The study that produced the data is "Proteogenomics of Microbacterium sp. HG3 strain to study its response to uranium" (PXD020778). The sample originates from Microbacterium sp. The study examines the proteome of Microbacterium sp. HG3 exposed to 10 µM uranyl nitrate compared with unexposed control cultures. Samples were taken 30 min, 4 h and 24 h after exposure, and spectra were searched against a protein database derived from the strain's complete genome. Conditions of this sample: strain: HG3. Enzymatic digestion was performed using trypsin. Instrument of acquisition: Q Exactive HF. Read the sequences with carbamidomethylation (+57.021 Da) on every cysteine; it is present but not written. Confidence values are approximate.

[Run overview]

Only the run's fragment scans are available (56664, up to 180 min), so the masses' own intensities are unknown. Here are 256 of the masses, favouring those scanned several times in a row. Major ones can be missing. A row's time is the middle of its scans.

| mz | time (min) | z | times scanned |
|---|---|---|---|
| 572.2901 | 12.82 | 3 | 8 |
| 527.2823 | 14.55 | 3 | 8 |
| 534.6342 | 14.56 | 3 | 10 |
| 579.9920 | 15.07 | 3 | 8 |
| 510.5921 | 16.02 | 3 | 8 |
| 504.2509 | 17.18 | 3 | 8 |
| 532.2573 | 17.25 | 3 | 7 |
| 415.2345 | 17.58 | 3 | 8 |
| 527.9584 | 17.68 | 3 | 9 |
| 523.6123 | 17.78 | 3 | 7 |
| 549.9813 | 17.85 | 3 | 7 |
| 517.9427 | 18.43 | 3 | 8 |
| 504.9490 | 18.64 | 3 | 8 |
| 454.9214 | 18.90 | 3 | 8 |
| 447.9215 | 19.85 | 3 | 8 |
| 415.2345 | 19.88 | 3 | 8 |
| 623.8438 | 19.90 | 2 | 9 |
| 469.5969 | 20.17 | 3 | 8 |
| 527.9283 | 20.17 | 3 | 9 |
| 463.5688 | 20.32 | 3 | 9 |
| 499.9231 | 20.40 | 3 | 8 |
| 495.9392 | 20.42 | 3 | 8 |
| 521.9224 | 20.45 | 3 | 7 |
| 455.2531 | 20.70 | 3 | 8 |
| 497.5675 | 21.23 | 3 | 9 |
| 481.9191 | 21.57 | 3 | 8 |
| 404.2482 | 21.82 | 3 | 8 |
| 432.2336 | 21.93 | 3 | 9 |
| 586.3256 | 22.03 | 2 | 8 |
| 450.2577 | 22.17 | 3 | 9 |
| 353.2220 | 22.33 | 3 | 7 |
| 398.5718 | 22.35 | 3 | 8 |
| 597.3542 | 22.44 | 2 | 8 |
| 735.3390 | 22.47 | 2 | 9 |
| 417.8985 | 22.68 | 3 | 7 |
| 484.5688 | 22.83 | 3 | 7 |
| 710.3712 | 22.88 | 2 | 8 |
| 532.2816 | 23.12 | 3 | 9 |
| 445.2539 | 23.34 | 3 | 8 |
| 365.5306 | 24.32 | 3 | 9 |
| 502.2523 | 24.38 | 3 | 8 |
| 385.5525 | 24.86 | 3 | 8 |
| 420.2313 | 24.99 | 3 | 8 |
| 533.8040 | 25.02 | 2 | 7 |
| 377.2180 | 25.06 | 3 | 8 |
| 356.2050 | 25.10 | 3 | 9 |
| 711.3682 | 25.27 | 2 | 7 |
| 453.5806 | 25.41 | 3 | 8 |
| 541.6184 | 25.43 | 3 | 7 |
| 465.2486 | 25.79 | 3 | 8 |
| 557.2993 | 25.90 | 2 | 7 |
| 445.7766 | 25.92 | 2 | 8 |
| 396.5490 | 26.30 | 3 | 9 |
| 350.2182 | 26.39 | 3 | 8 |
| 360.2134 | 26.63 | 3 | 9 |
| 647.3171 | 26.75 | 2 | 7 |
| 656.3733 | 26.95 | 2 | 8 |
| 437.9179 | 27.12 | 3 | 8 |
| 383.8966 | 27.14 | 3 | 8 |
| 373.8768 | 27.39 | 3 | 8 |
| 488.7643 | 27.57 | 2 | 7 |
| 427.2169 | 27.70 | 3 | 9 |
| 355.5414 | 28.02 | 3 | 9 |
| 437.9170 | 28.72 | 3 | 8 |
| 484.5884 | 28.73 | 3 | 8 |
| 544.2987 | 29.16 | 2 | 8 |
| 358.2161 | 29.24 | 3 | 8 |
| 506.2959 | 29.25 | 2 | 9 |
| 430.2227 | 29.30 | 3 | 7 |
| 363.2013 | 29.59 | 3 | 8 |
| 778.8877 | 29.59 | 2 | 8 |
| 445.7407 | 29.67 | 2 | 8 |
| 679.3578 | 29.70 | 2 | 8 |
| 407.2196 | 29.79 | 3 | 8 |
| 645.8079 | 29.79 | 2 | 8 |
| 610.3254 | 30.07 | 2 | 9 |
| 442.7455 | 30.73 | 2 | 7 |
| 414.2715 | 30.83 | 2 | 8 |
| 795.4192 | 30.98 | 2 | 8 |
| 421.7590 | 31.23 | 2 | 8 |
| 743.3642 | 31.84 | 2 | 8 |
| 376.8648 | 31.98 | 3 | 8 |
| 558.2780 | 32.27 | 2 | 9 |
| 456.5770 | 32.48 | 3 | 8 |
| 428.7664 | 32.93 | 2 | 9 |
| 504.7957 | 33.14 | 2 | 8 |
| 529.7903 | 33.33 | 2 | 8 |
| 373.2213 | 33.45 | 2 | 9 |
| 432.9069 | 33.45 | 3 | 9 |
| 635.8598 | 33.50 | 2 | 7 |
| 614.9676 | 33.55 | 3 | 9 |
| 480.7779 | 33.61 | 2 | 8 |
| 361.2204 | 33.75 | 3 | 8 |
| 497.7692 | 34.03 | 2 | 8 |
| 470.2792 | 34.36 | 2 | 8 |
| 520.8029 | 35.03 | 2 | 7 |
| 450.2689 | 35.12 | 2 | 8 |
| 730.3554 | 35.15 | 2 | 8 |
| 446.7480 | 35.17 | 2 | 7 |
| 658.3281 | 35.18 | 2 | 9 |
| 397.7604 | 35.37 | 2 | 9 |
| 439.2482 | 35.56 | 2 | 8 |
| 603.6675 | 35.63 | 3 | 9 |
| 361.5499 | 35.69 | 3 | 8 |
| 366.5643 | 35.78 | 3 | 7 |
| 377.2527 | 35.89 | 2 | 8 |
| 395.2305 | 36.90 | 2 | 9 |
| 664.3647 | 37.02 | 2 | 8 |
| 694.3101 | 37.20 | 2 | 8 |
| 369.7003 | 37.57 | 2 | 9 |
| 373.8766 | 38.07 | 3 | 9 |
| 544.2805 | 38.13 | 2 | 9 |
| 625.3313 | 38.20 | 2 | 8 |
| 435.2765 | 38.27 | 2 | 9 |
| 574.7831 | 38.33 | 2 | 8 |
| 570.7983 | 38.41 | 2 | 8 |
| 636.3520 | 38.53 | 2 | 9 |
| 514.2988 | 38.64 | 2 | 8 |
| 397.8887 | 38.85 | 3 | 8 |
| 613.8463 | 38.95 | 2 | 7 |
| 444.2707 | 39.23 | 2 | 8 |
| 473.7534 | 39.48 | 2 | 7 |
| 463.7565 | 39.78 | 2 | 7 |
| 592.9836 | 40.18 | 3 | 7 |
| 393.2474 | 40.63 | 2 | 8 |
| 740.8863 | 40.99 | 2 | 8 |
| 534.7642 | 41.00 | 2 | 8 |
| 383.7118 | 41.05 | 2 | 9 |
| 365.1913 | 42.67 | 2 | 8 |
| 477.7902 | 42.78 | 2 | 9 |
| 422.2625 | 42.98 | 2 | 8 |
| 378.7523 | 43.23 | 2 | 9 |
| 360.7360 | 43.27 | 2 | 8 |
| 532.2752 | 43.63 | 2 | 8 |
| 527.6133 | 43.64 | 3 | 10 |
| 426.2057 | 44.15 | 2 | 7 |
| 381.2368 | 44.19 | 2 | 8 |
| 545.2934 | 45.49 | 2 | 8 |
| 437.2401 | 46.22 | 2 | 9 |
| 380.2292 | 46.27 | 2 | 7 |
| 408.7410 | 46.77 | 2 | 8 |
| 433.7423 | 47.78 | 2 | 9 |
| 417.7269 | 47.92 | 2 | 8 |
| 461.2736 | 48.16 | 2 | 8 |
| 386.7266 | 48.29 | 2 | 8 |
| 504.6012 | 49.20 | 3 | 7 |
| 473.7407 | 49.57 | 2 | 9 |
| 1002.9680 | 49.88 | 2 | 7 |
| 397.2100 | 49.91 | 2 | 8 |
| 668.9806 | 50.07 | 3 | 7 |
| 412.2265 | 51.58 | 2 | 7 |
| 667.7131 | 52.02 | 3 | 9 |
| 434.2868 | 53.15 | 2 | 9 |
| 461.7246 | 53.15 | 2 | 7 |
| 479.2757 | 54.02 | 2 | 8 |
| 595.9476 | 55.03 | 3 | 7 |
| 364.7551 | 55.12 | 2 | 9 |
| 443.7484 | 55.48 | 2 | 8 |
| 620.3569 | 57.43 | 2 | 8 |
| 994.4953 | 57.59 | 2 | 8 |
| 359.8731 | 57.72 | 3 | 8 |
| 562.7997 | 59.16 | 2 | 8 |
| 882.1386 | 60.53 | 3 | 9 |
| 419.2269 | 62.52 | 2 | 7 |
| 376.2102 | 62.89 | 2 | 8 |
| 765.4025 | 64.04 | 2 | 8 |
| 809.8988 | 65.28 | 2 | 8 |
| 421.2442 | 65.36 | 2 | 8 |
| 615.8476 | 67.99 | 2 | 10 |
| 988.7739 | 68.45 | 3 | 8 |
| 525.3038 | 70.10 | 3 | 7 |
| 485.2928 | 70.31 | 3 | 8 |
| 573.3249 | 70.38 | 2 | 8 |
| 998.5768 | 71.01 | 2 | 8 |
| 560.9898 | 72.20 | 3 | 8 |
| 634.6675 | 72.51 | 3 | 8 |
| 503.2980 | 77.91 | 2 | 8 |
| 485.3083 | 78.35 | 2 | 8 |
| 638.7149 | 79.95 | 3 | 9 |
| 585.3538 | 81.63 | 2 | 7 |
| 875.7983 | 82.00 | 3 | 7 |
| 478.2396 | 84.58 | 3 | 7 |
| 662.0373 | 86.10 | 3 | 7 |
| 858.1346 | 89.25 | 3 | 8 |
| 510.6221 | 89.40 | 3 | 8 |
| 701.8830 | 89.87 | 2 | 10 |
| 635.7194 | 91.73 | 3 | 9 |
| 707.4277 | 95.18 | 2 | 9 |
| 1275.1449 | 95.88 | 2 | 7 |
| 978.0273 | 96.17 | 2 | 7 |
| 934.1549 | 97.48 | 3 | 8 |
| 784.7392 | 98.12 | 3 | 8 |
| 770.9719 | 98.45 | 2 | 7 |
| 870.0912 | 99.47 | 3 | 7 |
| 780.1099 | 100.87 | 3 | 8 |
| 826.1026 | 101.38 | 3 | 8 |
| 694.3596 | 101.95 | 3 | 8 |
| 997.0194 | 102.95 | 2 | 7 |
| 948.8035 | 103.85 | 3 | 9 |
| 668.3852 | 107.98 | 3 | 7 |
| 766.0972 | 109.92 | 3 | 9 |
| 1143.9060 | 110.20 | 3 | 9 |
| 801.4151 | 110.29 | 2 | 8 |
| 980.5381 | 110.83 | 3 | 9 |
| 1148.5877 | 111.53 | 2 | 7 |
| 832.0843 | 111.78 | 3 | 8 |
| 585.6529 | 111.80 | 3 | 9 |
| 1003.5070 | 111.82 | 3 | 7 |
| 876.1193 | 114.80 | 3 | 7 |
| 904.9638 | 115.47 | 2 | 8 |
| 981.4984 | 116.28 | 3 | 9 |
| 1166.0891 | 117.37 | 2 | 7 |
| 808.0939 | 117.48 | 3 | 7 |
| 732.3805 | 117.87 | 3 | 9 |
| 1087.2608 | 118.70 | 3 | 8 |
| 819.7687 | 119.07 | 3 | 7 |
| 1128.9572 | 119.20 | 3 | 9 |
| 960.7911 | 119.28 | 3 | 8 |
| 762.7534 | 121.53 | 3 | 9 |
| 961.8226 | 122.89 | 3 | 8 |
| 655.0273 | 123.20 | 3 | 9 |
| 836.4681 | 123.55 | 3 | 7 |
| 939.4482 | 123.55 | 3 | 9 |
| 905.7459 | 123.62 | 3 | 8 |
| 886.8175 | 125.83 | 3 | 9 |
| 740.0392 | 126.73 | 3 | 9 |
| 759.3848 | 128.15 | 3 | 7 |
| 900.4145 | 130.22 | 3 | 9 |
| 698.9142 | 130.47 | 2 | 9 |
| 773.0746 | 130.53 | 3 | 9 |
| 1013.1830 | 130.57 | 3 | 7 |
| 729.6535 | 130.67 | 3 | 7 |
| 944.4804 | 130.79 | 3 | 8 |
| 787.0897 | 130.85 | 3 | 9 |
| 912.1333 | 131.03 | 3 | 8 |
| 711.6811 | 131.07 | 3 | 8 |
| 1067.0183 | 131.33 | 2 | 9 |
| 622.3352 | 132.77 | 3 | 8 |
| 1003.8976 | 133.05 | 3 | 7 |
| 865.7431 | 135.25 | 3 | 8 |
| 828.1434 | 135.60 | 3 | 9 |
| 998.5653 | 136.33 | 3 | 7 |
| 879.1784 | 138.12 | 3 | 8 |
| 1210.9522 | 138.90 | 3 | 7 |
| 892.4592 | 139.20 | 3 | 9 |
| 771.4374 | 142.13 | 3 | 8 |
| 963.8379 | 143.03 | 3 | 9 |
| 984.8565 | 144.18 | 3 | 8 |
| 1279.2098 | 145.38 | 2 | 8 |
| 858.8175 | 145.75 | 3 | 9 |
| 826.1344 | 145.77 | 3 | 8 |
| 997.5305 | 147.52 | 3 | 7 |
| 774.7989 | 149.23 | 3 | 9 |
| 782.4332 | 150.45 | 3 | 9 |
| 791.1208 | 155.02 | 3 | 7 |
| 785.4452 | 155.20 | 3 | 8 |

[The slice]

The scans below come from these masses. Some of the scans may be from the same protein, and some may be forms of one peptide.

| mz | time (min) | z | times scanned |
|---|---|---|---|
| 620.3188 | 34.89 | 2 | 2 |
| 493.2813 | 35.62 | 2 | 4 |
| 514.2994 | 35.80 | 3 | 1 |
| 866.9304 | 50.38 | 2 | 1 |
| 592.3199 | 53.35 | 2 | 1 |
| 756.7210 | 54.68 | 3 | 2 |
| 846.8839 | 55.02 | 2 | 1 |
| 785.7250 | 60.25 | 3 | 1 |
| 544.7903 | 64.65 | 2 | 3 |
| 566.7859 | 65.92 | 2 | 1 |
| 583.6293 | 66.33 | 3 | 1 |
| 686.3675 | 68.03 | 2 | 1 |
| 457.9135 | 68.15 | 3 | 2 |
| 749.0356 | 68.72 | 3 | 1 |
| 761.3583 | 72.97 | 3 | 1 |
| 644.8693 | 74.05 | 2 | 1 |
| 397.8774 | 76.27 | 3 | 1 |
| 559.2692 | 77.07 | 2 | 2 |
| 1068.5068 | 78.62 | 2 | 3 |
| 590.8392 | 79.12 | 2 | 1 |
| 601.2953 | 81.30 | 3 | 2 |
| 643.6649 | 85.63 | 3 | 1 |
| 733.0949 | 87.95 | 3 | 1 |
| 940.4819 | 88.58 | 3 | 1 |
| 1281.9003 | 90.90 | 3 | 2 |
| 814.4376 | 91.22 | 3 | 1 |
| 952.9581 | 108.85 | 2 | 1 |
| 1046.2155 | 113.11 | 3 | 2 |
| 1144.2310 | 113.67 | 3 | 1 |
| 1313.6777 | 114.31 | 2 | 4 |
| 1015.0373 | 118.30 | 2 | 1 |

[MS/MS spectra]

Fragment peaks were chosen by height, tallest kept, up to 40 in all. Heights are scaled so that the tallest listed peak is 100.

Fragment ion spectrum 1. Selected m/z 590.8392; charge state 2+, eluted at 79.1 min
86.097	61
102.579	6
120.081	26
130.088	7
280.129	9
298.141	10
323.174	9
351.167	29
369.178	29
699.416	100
Assignments: imm(L/I) 86.097; b3-H2O 280.129; b3 298.141; b4-H2O 351.167; b4 369.178; y6 699.416
Assignment: [Gln->pyro-Glu]-QVSALPVSQLR (90%)

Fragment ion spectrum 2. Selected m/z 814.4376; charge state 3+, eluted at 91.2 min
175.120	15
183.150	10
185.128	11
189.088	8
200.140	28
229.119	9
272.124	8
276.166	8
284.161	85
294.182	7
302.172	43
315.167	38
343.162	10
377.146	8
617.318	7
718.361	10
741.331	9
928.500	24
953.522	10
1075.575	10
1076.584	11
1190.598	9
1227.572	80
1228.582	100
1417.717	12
Assignments: y1 175.120; b2 200.140; y2 276.166; b3 315.167; LND internal 343.162; NDF internal 377.146; y5 617.318; y6 718.361; y8 928.500; b9 953.522; y9 1075.575; y9 M+1 1076.584; y10 1190.598; y12 1417.717
Assignment: AKDPITVDLALNDFLPTGHFTR (90%)

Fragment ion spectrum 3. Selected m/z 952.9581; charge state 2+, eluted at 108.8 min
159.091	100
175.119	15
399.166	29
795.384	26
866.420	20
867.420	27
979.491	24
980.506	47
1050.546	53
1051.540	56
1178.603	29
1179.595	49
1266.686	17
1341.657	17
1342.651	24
Assignments: imm(W) 159.091; y1 175.119; b3-H2O 399.166; y7 795.384; y8 866.420; y9 979.491; y10 1050.546; y10 M+1 1051.540; y11 1178.603; y12 1341.657; y12 M+1 1342.651
Assignment: ETWFYQAIASSPAMFR (90%)

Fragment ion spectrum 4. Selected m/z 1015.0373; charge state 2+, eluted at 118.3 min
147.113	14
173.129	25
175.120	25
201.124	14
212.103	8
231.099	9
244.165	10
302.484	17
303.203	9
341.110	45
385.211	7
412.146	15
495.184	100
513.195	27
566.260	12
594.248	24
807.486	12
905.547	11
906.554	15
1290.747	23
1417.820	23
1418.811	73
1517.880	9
Assignments: y1 147.113; TV-CO internal 173.129; TV internal 201.124; y3 303.203; b4 341.110; GDLV internal 385.211; b5 412.146; b6-H2O 495.184; b6 513.195; b7-H2O 594.248; y8 905.547; y14 1417.820
Assignment: [Gln->pyro-Glu]-QGDGATVGAGDLVVVQYLGVK (90%)

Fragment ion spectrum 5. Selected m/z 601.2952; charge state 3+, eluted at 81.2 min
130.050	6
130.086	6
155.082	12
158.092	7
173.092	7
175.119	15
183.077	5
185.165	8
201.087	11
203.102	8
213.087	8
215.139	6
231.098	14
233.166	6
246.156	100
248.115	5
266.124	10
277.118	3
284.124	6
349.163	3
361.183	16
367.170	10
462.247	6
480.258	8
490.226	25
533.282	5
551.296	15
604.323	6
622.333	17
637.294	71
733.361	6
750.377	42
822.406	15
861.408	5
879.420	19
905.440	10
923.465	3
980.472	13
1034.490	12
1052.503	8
Assignments: AT-H2O internal 155.082; y1-NH3 158.092; AT internal 173.092; y1 175.119; AE-H2O internal 183.077; AE internal 201.087; TE-CO internal 203.102; TE-H2O internal 213.087; TL internal 215.139; TE internal 231.098; y2 246.156; b3-H2O 248.115; b3 266.124; FE internal 277.118; b4-H2O 349.163; y3 361.183; b4 367.170; b5-H2O 462.247; b5 480.258; y4 490.226; b6-H2O 533.282; b6 551.296; b7-H2O 604.323; b7 622.333; y5 637.294; b8-H2O 733.361; y6 750.377; b9 822.406; y7-H2O 861.408; y7 879.420; b10-H2O 905.440; b10 923.465; y8 980.472; b11-H2O 1034.490; b11 1052.503
Assignment: GAHTLAAEATELFEDAR (99%)
Protein: Cysteine desulfurase (PWF71_03340, A0AAJ5VCG9, Microbacterium maritypicum)

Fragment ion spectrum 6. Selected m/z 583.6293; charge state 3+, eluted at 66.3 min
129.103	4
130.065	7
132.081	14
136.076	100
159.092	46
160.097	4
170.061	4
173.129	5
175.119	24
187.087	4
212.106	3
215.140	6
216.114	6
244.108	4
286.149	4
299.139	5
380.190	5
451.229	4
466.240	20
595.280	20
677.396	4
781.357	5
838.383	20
Assignments: imm(Y) 136.076; imm(W) 159.092; imm(W) M+1 160.097; y1 175.119; a2 215.140; GW-CO internal 216.114; GW internal 244.108; y2-NH3 286.149; b3 380.190; EHLA internal 451.229; y3 466.240; y4 595.280; b6 677.396; y5 781.357; y6 838.383
Assignment: LEHLALAYGWEYQR (99%)

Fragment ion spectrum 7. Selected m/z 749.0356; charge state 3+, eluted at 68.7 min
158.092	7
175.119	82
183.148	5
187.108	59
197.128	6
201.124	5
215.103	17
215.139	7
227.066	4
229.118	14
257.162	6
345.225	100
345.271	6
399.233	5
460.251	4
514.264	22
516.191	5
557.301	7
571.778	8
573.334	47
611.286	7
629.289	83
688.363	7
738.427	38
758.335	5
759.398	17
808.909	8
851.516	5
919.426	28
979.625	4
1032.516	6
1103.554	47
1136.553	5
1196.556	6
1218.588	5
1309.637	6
Assignments: y1-NH3 158.092; y1 175.119; ID-CO internal 201.124; a2 215.139; ID internal 229.118; y2-NH3 257.162; y3 345.225; b3 399.233; y4 460.251; b4 514.264; b9^2 571.778; y5 573.334; b5-H2O 611.286; b5 629.289; y6 688.363; b6 758.335; y7 759.398; y14^2 808.909; y8 919.426; y9 1032.516; y10 1103.554; b10-NH3 1196.556; y11 1218.588; b11-NH3 1309.637
Assignment: ELRDDERIDALCADLDAVR (99%)
Protein: DUF917 domain-containing protein (NMQ05_01570, A0ACD4B6C6, Microbacterium maritypicum)

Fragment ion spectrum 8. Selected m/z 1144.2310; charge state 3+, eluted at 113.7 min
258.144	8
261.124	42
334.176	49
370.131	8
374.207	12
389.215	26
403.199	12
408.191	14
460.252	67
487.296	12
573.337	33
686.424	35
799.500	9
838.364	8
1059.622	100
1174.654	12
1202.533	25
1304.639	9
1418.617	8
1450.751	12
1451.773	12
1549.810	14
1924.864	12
Assignments: none made
Assignment: unknown

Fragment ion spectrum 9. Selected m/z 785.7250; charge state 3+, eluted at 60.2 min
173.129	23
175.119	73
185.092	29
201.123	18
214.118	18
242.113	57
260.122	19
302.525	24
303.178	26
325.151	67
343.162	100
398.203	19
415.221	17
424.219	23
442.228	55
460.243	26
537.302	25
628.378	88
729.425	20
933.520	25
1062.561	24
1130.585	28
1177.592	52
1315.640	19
Assignments: TV-CO internal 173.129; y1 175.119; TV internal 201.123; b3-H2O 242.113; b3 260.122; b4-H2O 343.162; b5-H2O 442.228; b5 460.243; y6 628.378; y7 729.425; y9 933.520; y10 1062.561; y11 1177.592
Assignment: TGTTVLGPAENHDEGFTPGSVLR (90%)

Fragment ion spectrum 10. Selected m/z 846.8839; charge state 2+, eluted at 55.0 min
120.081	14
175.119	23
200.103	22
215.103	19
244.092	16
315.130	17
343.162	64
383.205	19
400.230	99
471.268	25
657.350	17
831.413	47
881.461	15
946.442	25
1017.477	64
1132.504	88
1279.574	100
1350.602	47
Assignments: imm(F) 120.081; y1 175.119; QA internal 200.103; b2 215.103; DQ internal 244.092; DQA internal 315.130; b3 343.162; y3-NH3 383.205; y3 400.230; y4 471.268; y5 657.350; y7 831.413; y8 946.442; y9 1017.477; y10 1132.504; y11 1279.574; y12 1350.602
Assignment: VDQAFDADSSWAPQR (99%)

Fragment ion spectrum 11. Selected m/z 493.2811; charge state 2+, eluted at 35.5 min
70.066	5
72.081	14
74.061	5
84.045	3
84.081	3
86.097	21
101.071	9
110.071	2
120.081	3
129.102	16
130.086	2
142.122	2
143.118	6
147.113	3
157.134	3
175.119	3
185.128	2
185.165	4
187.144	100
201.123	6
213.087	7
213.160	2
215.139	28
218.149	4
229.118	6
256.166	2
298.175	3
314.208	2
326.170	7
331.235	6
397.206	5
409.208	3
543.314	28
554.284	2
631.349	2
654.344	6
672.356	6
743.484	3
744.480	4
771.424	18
Assignments: imm(P) 70.066; imm(V) 72.081; a1 74.061; imm(E-H2O) 84.045; imm(K-NH3) 84.081; imm(L/I) 86.097; y1-H2O 129.102; y1-NH3 130.086; y1 147.113; IA-CO internal 157.134; IA internal 185.128; LV-CO internal 185.165; a2 187.144; y2-NH3 201.123; PD internal 213.087; LV internal 213.160; b2 215.139; y2 218.149; VE internal 229.118; b3 314.208; VEP internal 326.170; y3 331.235; PDIA internal 397.206; y5 543.314; y6-H2O 654.344; y6 672.356; y7 771.424
Assignment: TLVEPDIAK (99%)

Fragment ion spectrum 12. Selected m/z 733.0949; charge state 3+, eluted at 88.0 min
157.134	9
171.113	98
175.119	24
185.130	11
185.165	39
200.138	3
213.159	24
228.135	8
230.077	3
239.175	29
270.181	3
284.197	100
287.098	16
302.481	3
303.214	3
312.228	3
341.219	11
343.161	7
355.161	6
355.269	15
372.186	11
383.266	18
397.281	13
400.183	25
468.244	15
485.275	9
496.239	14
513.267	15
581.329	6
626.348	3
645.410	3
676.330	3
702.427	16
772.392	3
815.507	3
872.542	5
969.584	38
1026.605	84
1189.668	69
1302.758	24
Assignments: AL-CO internal 157.134; b2 171.113; y1 175.119; AL internal 185.130; LV-CO internal 185.165; y3-NH3^2 200.138; LV internal 213.159; NL internal 228.135; DN internal 230.077; VLG internal 270.181; b3 284.197; GDN internal 287.098; y2 303.214; NLL internal 341.219; DNL internal 343.161; a4 355.269; b4 383.266; ALVL internal 397.281; LGDN internal 400.183; y5 645.410; y6 702.427; y7 815.507; y9 969.584; y10 1026.605; y11 1189.668; y12 1302.758
Assignment: VALVLGDNLLYGPGLGTQLKR (99%)
Protein: Glucose-1-phosphate thymidylyltransferase (rfbA, A0AAD3X119, Microbacterium maritypicum)

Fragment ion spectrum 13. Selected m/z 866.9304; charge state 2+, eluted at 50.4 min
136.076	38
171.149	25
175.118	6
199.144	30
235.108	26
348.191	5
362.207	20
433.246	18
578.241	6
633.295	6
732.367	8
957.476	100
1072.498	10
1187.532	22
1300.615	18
Assignments: imm(Y) 136.076; a2 171.149; y1 175.118; b2 199.144; YA internal 235.108; YAL internal 348.191; b3 362.207; b4 433.246; y7 633.295; y8 732.367; y11 957.476; y12 1072.498; y13 1187.532; y14 1300.615
Assignment: VVYALDDPGAVSGGGAER (99%)
Protein: Riboflavin biosynthesis protein RibD (ribD, A0AAJ5SHJ9, Microbacterium maritypicum)

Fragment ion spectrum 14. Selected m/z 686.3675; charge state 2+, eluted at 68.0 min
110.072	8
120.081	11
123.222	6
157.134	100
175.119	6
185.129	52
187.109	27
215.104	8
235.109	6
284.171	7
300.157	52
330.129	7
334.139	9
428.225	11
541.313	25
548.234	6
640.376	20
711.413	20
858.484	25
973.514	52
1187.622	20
Assignments: imm(H) 110.072; imm(F) 120.081; a2 157.134; b2 185.129; DV-CO internal 187.109; DV internal 215.104; y2 284.171; b3 300.157; DVD internal 330.129; DFA internal 334.139; y4 428.225; y5 541.313; y6 640.376; y7 711.413; y8 858.484; y9 973.514; y11 1187.622
Assignment: ALDVDFAVLSGHK (99%)
Protein: Cysteine desulfurase (PWF71_03340, A0AAJ5VCG9, Microbacterium maritypicum)

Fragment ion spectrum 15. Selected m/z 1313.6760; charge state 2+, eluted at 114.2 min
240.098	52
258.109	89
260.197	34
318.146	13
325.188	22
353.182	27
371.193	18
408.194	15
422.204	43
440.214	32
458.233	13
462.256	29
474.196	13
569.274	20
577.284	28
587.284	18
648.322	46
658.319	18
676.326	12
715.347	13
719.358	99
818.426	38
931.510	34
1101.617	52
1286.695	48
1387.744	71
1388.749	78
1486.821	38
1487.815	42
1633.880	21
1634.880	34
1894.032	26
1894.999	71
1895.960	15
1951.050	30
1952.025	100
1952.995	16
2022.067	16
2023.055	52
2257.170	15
Assignments: b2-H2O 240.098; b2 258.109; y2 260.197; GPY internal 318.146; b3-H2O 353.182; b3 371.193; PYF internal 408.194; b4-H2O 440.214; y4 462.256; y5 577.284; b5-H2O 587.284; y6 648.322; b6-H2O 658.319; b6 676.326; b7-H2O 715.347; y7 719.358; y8 818.426; y9 931.510; y11 1101.617; y13 1286.695; y14 1387.744; y14 M+1 1388.749; y15 1486.821; y15 M+1 1487.815; y16 1633.880; y16 M+1 1634.880; y20 2022.067
Assignment: EQISFAGPYFVTGQGLLVAADSDIK (99%)

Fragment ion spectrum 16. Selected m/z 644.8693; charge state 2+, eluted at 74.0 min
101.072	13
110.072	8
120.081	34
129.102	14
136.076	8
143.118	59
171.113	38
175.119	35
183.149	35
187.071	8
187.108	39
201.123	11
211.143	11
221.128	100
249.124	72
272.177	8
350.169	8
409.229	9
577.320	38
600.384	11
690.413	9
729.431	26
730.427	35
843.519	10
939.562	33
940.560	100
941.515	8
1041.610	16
Assignments: imm(Q) 101.072; imm(F) 120.081; y1 175.119; PI-CO internal 183.149; PI internal 211.143; a2 221.128; b2 249.124; b3 350.169; y5 600.384; y6 729.431; y8 939.562
Assignment: TFTPIEQALIR (99%)
Protein: Flagellar motor switch protein FliM (NMQ05_04945, A0ACD4B8P3, Microbacterium maritypicum)

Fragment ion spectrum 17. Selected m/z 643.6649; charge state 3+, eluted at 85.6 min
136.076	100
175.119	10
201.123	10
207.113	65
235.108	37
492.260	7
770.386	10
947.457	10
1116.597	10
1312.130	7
Assignments: imm(Y) 136.076; y1 175.119; a2 207.113; b2 235.108; y4 492.260; y9 1116.597
Assignment: AYAFFGRPIWVEGYPR (90%)
Protein: CDP-glycerol glycerophosphotransferase family protein (NMQ05_11565, A0ACD4B2H8, Microbacterium maritypicum)

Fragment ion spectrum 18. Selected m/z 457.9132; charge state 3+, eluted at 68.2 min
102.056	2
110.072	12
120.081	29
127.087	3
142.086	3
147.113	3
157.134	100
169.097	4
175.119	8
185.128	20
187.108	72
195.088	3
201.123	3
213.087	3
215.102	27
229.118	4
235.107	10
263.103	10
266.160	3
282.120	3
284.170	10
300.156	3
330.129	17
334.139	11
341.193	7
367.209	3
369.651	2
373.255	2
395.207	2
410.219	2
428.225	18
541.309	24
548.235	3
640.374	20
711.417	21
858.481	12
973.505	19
The same neutral mass as scan 14, at another charge and at about the same time. Shared peaks include that scan's b3, y2, y4, y5, y6, y7, y8 and y9.
Assignments: imm(H) 110.072; imm(F) 120.081; y1 147.113; a2 157.134; b2 185.128; DV-CO internal 187.108; GH internal 195.088; LS internal 201.123; DV internal 215.102; LD internal 229.118; DF-CO internal 235.107; DF internal 263.103; y2-H2O 266.160; SGH internal 282.120; y2 284.170; b3 300.156; DVD internal 330.129; DFA internal 334.139; y3 341.193; y4-H2O 410.219; y4 428.225; y5 541.309; y6 640.374; y7 711.417; y8 858.481; y9 973.505
Assignment: ALDVDFAVLSGHK (99%)
Protein: Cysteine desulfurase (PWF71_03340, A0AAJ5VCG9, Microbacterium maritypicum)

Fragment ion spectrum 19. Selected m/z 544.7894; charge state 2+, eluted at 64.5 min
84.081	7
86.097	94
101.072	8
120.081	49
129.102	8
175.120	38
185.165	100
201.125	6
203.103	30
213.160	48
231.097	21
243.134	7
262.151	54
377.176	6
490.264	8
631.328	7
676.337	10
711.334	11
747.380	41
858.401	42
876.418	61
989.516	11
Assignments: imm(L/I) 86.097; y1 175.120; a2 185.165; b2 213.160; LE internal 243.134; y2 262.151; y3 377.176; y4 490.264; y5 676.337; y6 747.380; y7-H2O 858.401; y7 876.418; y8 989.516
Assignment: VLEAWLDSR (99%)

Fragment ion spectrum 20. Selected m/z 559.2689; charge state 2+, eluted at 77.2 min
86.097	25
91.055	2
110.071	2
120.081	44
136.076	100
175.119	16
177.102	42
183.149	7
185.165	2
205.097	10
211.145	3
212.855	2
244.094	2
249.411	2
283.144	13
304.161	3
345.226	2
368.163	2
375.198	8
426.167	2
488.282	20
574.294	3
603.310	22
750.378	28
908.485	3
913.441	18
Assignments: imm(L/I) 86.097; imm(F) 120.081; imm(Y) 136.076; y1 175.119; a2 177.102; b2 205.097; y2 304.161; b3 368.163; y3 375.198; YFD internal 426.167; y4 488.282; y5 603.310; y6 750.378; y7 913.441
Assignment: GFYFDLAER (99%)
Protein: CDP-glycerol glycerophosphotransferase family protein (NMQ05_11565, A0ACD4B2H8, Microbacterium maritypicum)

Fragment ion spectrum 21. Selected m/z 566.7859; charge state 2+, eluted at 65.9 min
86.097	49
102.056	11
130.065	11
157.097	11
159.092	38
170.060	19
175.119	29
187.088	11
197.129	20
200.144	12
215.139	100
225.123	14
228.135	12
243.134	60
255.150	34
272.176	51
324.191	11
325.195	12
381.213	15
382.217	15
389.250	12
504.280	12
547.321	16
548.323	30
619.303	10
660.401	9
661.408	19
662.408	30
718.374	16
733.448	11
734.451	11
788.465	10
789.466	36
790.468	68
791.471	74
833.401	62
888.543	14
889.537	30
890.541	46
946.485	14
Assignments: imm(L/I) 86.097; imm(W) 159.092; y1 175.119; a2 272.176; y3 389.250; y4 504.280; y5 619.303; y6 718.374; y7 833.401; y8 946.485
Assignment: WIDVDDTLR (99%)
Protein: Pyridine nucleotide-disulfide oxidoreductase (DC432_12710, A0A2T7W9B7, Microbacterium testaceum)

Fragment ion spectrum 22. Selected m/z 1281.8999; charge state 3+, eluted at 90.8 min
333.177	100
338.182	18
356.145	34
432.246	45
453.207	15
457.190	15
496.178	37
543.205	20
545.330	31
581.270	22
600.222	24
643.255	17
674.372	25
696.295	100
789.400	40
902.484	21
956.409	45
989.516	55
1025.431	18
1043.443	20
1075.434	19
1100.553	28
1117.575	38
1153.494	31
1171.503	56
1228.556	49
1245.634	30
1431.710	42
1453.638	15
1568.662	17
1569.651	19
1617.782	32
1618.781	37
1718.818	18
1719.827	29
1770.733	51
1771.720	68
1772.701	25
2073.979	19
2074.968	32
Assignments: y3 333.177; b3 338.182; PEE internal 356.145; y4 432.246; b4 453.207; PEET internal 457.190; HDQD internal 496.178; PQDSD internal 543.205; y5 545.330; b5 581.270; PEETGE internal 643.255; y6 674.372; b6 696.295; y7 789.400; y8 902.484; b8 956.409; y9 989.516; b9-H2O 1025.431; b9 1043.443; y10-NH3 1100.553; y10 1117.575; b10-H2O 1153.494; b10 1171.503; y11 1245.634; y12 1431.710; b13 1453.638; b14 1568.662; y14 1617.782; y14 M+1 1618.781; y15 1718.818; y15 M+1 1719.827; b16 1770.733; y18 2073.979; y18 M+1 2074.968
Assignment: TVHDQDPYSQGPQDSDPEETGEWQQSLDELVDAK (99%)

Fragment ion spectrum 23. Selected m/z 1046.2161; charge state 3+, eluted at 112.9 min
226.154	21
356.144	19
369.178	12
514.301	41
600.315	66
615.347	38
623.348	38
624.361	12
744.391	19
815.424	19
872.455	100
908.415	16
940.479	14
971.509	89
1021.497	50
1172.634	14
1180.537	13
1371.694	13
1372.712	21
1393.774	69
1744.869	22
Assignments: none made
Assignment: none found
Several fragments fit a peptide of similar m/z: VSMPKPSNVPEELTALAAETVVGAETPIER, charge 3, m/z 1045.88; its peaks: y4 514.301; y5 615.347; y6 744.391; y7 815.424; y9 971.509

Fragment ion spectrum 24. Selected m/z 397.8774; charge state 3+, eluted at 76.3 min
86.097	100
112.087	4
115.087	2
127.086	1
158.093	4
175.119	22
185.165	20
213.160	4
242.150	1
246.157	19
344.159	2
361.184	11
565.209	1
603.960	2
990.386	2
Assignments: imm(R-NH3) 112.087; y1-NH3 158.093; y1 175.119; y2 246.157; y3-NH3 344.159; b4 361.184
Assignment: AFAAGRKEDAR (65%) / something unlisted (35%)

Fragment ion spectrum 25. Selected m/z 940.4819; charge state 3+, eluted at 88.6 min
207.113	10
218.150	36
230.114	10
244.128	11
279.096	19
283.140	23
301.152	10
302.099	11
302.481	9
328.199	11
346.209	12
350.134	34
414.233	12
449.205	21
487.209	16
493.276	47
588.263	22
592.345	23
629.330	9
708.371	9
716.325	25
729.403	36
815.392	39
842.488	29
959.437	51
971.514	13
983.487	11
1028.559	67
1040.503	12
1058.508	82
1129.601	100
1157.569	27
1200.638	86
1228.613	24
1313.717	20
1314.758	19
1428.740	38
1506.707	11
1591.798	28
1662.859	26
Assignments: y2 218.150; TQ internal 230.114; VSG internal 244.128; YD internal 279.096; DGK internal 301.152; b3 302.099; y3-H2O 328.199; y3 346.209; AYD internal 350.134; VAYD internal 449.205; b5 487.209; y4 493.276; b6 588.263; y5 592.345; b7 716.325; y6 729.403; b8 815.392; y7 842.488; b10 959.437; y8 971.514; y9 1028.559; b11-H2O 1040.503; b11 1058.508; y10 1129.601; b12 1157.569; y11 1200.638; b13 1228.613; y12 1313.717; y13 1428.740; b15 1506.707; y14 1591.798; y15 1662.859
Assignment: DADGKTQVSGVVAYDLATGELHVFQAK (99%)

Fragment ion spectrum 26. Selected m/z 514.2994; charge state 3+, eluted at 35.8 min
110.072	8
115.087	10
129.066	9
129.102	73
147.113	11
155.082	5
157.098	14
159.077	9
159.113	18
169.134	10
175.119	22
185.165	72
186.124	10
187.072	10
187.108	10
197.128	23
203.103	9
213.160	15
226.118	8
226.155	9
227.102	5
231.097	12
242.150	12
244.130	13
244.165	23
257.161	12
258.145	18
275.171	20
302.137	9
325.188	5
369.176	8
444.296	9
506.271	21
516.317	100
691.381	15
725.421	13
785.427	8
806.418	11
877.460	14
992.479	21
Assignments: none made
Assignment: not identified

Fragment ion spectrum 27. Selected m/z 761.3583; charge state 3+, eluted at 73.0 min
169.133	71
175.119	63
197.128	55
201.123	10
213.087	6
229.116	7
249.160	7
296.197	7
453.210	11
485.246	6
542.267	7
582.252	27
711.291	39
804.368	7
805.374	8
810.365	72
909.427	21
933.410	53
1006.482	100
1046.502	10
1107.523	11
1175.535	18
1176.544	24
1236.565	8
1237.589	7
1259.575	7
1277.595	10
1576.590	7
Assignments: PV-CO internal 169.133; y1 175.119; PV internal 197.128; VE-CO internal 201.123; VE internal 229.116; a2 249.160; PVV internal 296.197; y3 453.210; b4 485.246; b5 542.267; y4 582.252; y5 711.291; b7 804.368; y6 810.365; y7 909.427; b8 933.410; y8 1006.482; b9 1046.502; y9 1107.523; b10 1175.535; b10 M+1 1176.544; y10 1236.565
Assignment: YLAHGFDEIETPVVEEYDR (99%)

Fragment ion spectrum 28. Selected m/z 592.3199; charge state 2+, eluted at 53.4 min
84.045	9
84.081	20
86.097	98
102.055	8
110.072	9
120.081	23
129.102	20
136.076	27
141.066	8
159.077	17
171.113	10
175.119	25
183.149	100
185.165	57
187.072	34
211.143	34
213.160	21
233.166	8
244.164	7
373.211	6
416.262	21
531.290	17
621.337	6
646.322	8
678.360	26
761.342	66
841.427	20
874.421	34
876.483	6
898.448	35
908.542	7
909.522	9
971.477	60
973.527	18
Assignments: imm(L/I) 86.097; y1 175.119; IP-CO internal 183.149; a2 185.165; IP internal 211.143; b2 213.160; y4 416.262; y5 531.290; y6 646.322; y7 761.342; y8 874.421; y9 971.477
Assignment: VIPLDDDGALR (99%)
Protein: Cysteine desulfurase (PWF71_03340, A0AAJ5VCG9, Microbacterium maritypicum)

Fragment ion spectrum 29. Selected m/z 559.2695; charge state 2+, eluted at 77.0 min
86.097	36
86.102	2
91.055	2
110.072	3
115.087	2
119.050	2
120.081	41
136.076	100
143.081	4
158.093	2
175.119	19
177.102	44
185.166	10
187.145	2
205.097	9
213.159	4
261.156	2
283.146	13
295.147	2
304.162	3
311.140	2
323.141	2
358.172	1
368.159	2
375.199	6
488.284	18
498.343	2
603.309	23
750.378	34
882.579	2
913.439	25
The same precursor as scan 20 and at about the same time. Recurring here: scan 20's b3, y1, y2, y3, y4, y5, y6 and y7.
Assignments: imm(L/I) 86.097; imm(F) 120.081; imm(Y) 136.076; y1-NH3 158.093; y1 175.119; a2 177.102; b2 205.097; FY-CO internal 283.146; y2 304.162; FY internal 311.140; y3-NH3 358.172; b3 368.159; y3 375.199; y4 488.284; y5 603.309; y6 750.378; y7 913.439
Assignment: GFYFDLAER (99%)
Protein: CDP-glycerol glycerophosphotransferase family protein (NMQ05_11565, A0ACD4B2H8, Microbacterium maritypicum)

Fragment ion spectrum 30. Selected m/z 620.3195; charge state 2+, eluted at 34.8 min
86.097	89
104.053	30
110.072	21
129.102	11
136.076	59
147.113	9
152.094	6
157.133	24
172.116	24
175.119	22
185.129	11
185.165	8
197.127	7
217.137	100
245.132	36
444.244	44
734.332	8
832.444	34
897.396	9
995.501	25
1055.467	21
Assignments: imm(L/I) 86.097; imm(M) 104.053; y1-H2O 129.102; imm(Y) 136.076; y1 147.113; a2 217.137; b2 245.132; y4 444.244; y8 832.444; y9 995.501
Assignment: MLYSTVTPAEK (90%)
Protein: Methylisocitrate lyase (prpB, A0AAD3ZYM9, Microbacterium maritypicum)

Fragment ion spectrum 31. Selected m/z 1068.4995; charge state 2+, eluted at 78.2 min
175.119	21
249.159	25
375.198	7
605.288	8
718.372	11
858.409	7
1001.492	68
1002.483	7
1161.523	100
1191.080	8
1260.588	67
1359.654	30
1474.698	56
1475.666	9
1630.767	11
Assignments: y1 175.119; a2 249.159; y3 375.198; y5 605.288; y6 718.372; y9 1001.492; y10 1161.523; y11 1260.588; y12 1359.654; y15 1630.767
Assignment: YLGGDGVDVVCPADLTEAER (99%)

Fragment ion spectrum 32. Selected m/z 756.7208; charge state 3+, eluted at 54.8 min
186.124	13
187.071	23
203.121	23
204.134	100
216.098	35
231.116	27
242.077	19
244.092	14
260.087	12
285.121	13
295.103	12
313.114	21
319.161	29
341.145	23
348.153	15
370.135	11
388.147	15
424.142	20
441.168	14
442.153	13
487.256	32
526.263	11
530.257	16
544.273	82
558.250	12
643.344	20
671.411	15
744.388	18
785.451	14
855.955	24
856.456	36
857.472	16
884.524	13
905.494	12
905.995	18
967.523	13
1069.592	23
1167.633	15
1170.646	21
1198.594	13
Assignments: y2-H2O 186.124; b2 187.071; y2 204.134; a3 216.098; N[Deamidated]GS-H2O internal 242.077; b3 244.092; N[Deamidated]GS internal 260.087; b4-H2O 313.114; y3 319.161; GPAD internal 341.145; N[Deamidated]GSQ internal 388.147; b5-H2O 441.168; b5-NH3 442.153; y5 487.256; y6-H2O 526.263; a6 530.257; y6 544.273; b6 558.250; y7 643.344; y8 744.388; y17^2 855.955; y17^2 M+1 856.456; y9 857.472; y18^2 905.494; y18^2 M+1 905.995; y12 1198.594
Assignment: AN[Deamidated]GSQVTVGVRPEDITVGPADGK (99%)

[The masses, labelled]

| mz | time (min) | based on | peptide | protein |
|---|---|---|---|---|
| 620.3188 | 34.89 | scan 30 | MLYSTVTPAEK | prpB |
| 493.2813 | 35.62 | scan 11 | TLVEPDIAK | - |
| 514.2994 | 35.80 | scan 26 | unlabelled | - |
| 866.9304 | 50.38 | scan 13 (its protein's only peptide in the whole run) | VVYALDDPGAVSGGGAER | ribD (rests on one peptide) |
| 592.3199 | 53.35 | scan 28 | VIPLDDDGALR | Cysteine desulfurase (A0AAJ5VCG9) |
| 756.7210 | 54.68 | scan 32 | AN[Deamidated]GSQVTVGVRPEDITVGPADGK | - |
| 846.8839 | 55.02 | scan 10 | VDQAFDADSSWAPQR | - |
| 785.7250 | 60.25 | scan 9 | TGTTVLGPAENHDEGFTPGSVLR | - |
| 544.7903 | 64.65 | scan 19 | VLEAWLDSR | - |
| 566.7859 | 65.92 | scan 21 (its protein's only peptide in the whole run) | WIDVDDTLR | Pyridine nucleotide-disulfide oxidoreductase (A0A2T7W9B7) (rests on one peptide) |
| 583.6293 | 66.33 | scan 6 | LEHLALAYGWEYQR | - |
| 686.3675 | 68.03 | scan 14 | ALDVDFAVLSGHK | Cysteine desulfurase (A0AAJ5VCG9) |
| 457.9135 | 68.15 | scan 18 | ALDVDFAVLSGHK | Cysteine desulfurase (A0AAJ5VCG9) |
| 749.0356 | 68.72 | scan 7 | ELRDDERIDALCADLDAVR | DUF917 domain-containing protein (A0ACD4B6C6) |
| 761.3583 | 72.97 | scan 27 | YLAHGFDEIETPVVEEYDR | - |
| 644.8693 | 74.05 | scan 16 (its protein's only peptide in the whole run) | TFTPIEQALIR | Flagellar motor switch protein FliM (A0ACD4B8P3) (rests on one peptide) |
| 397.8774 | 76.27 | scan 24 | AFAAGRKEDAR (uncertain) | - |
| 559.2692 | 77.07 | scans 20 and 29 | GFYFDLAER | CDP-glycerol glycerophosphotransferase family protein (A0ACD4B2H8) |
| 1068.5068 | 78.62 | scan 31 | YLGGDGVDVVCPADLTEAER | - |
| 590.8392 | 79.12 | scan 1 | [Gln->pyro-Glu]-QVSALPVSQLR | - |
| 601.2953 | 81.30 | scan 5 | GAHTLAAEATELFEDAR | Cysteine desulfurase (A0AAJ5VCG9) |
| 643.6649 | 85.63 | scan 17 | AYAFFGRPIWVEGYPR | CDP-glycerol glycerophosphotransferase family protein (A0ACD4B2H8) |
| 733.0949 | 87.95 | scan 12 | VALVLGDNLLYGPGLGTQLKR | rfbA |
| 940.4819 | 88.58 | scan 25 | DADGKTQVSGVVAYDLATGELHVFQAK | - |
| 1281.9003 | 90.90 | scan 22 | TVHDQDPYSQGPQDSDPEETGEWQQSLDELVDAK | - |
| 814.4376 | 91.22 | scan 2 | AKDPITVDLALNDFLPTGHFTR | - |
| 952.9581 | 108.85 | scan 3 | ETWFYQAIASSPAMFR | - |
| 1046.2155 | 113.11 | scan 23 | unlabelled | - |
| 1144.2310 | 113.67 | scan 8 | unlabelled | - |
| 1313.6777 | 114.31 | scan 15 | EQISFAGPYFVTGQGLLVAADSDIK | - |
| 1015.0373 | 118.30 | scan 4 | [Gln->pyro-Glu]-QGDGATVGAGDLVVVQYLGVK | - |

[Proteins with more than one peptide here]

- Scans 5, 14, 18 and 28: 3 peptides of Cysteine desulfurase (PWF71_03340, A0AAJ5VCG9, Microbacterium maritypicum). These scans cover residues 70-86, 167-177 and 238-250 of its 435 residues.
- Scans 17, 20 and 29: 2 peptides of CDP-glycerol glycerophosphotransferase family protein (NMQ05_11565, A0ACD4B2H8, Microbacterium maritypicum). These scans cover residues 267-282 and 410-418 of its 478 residues.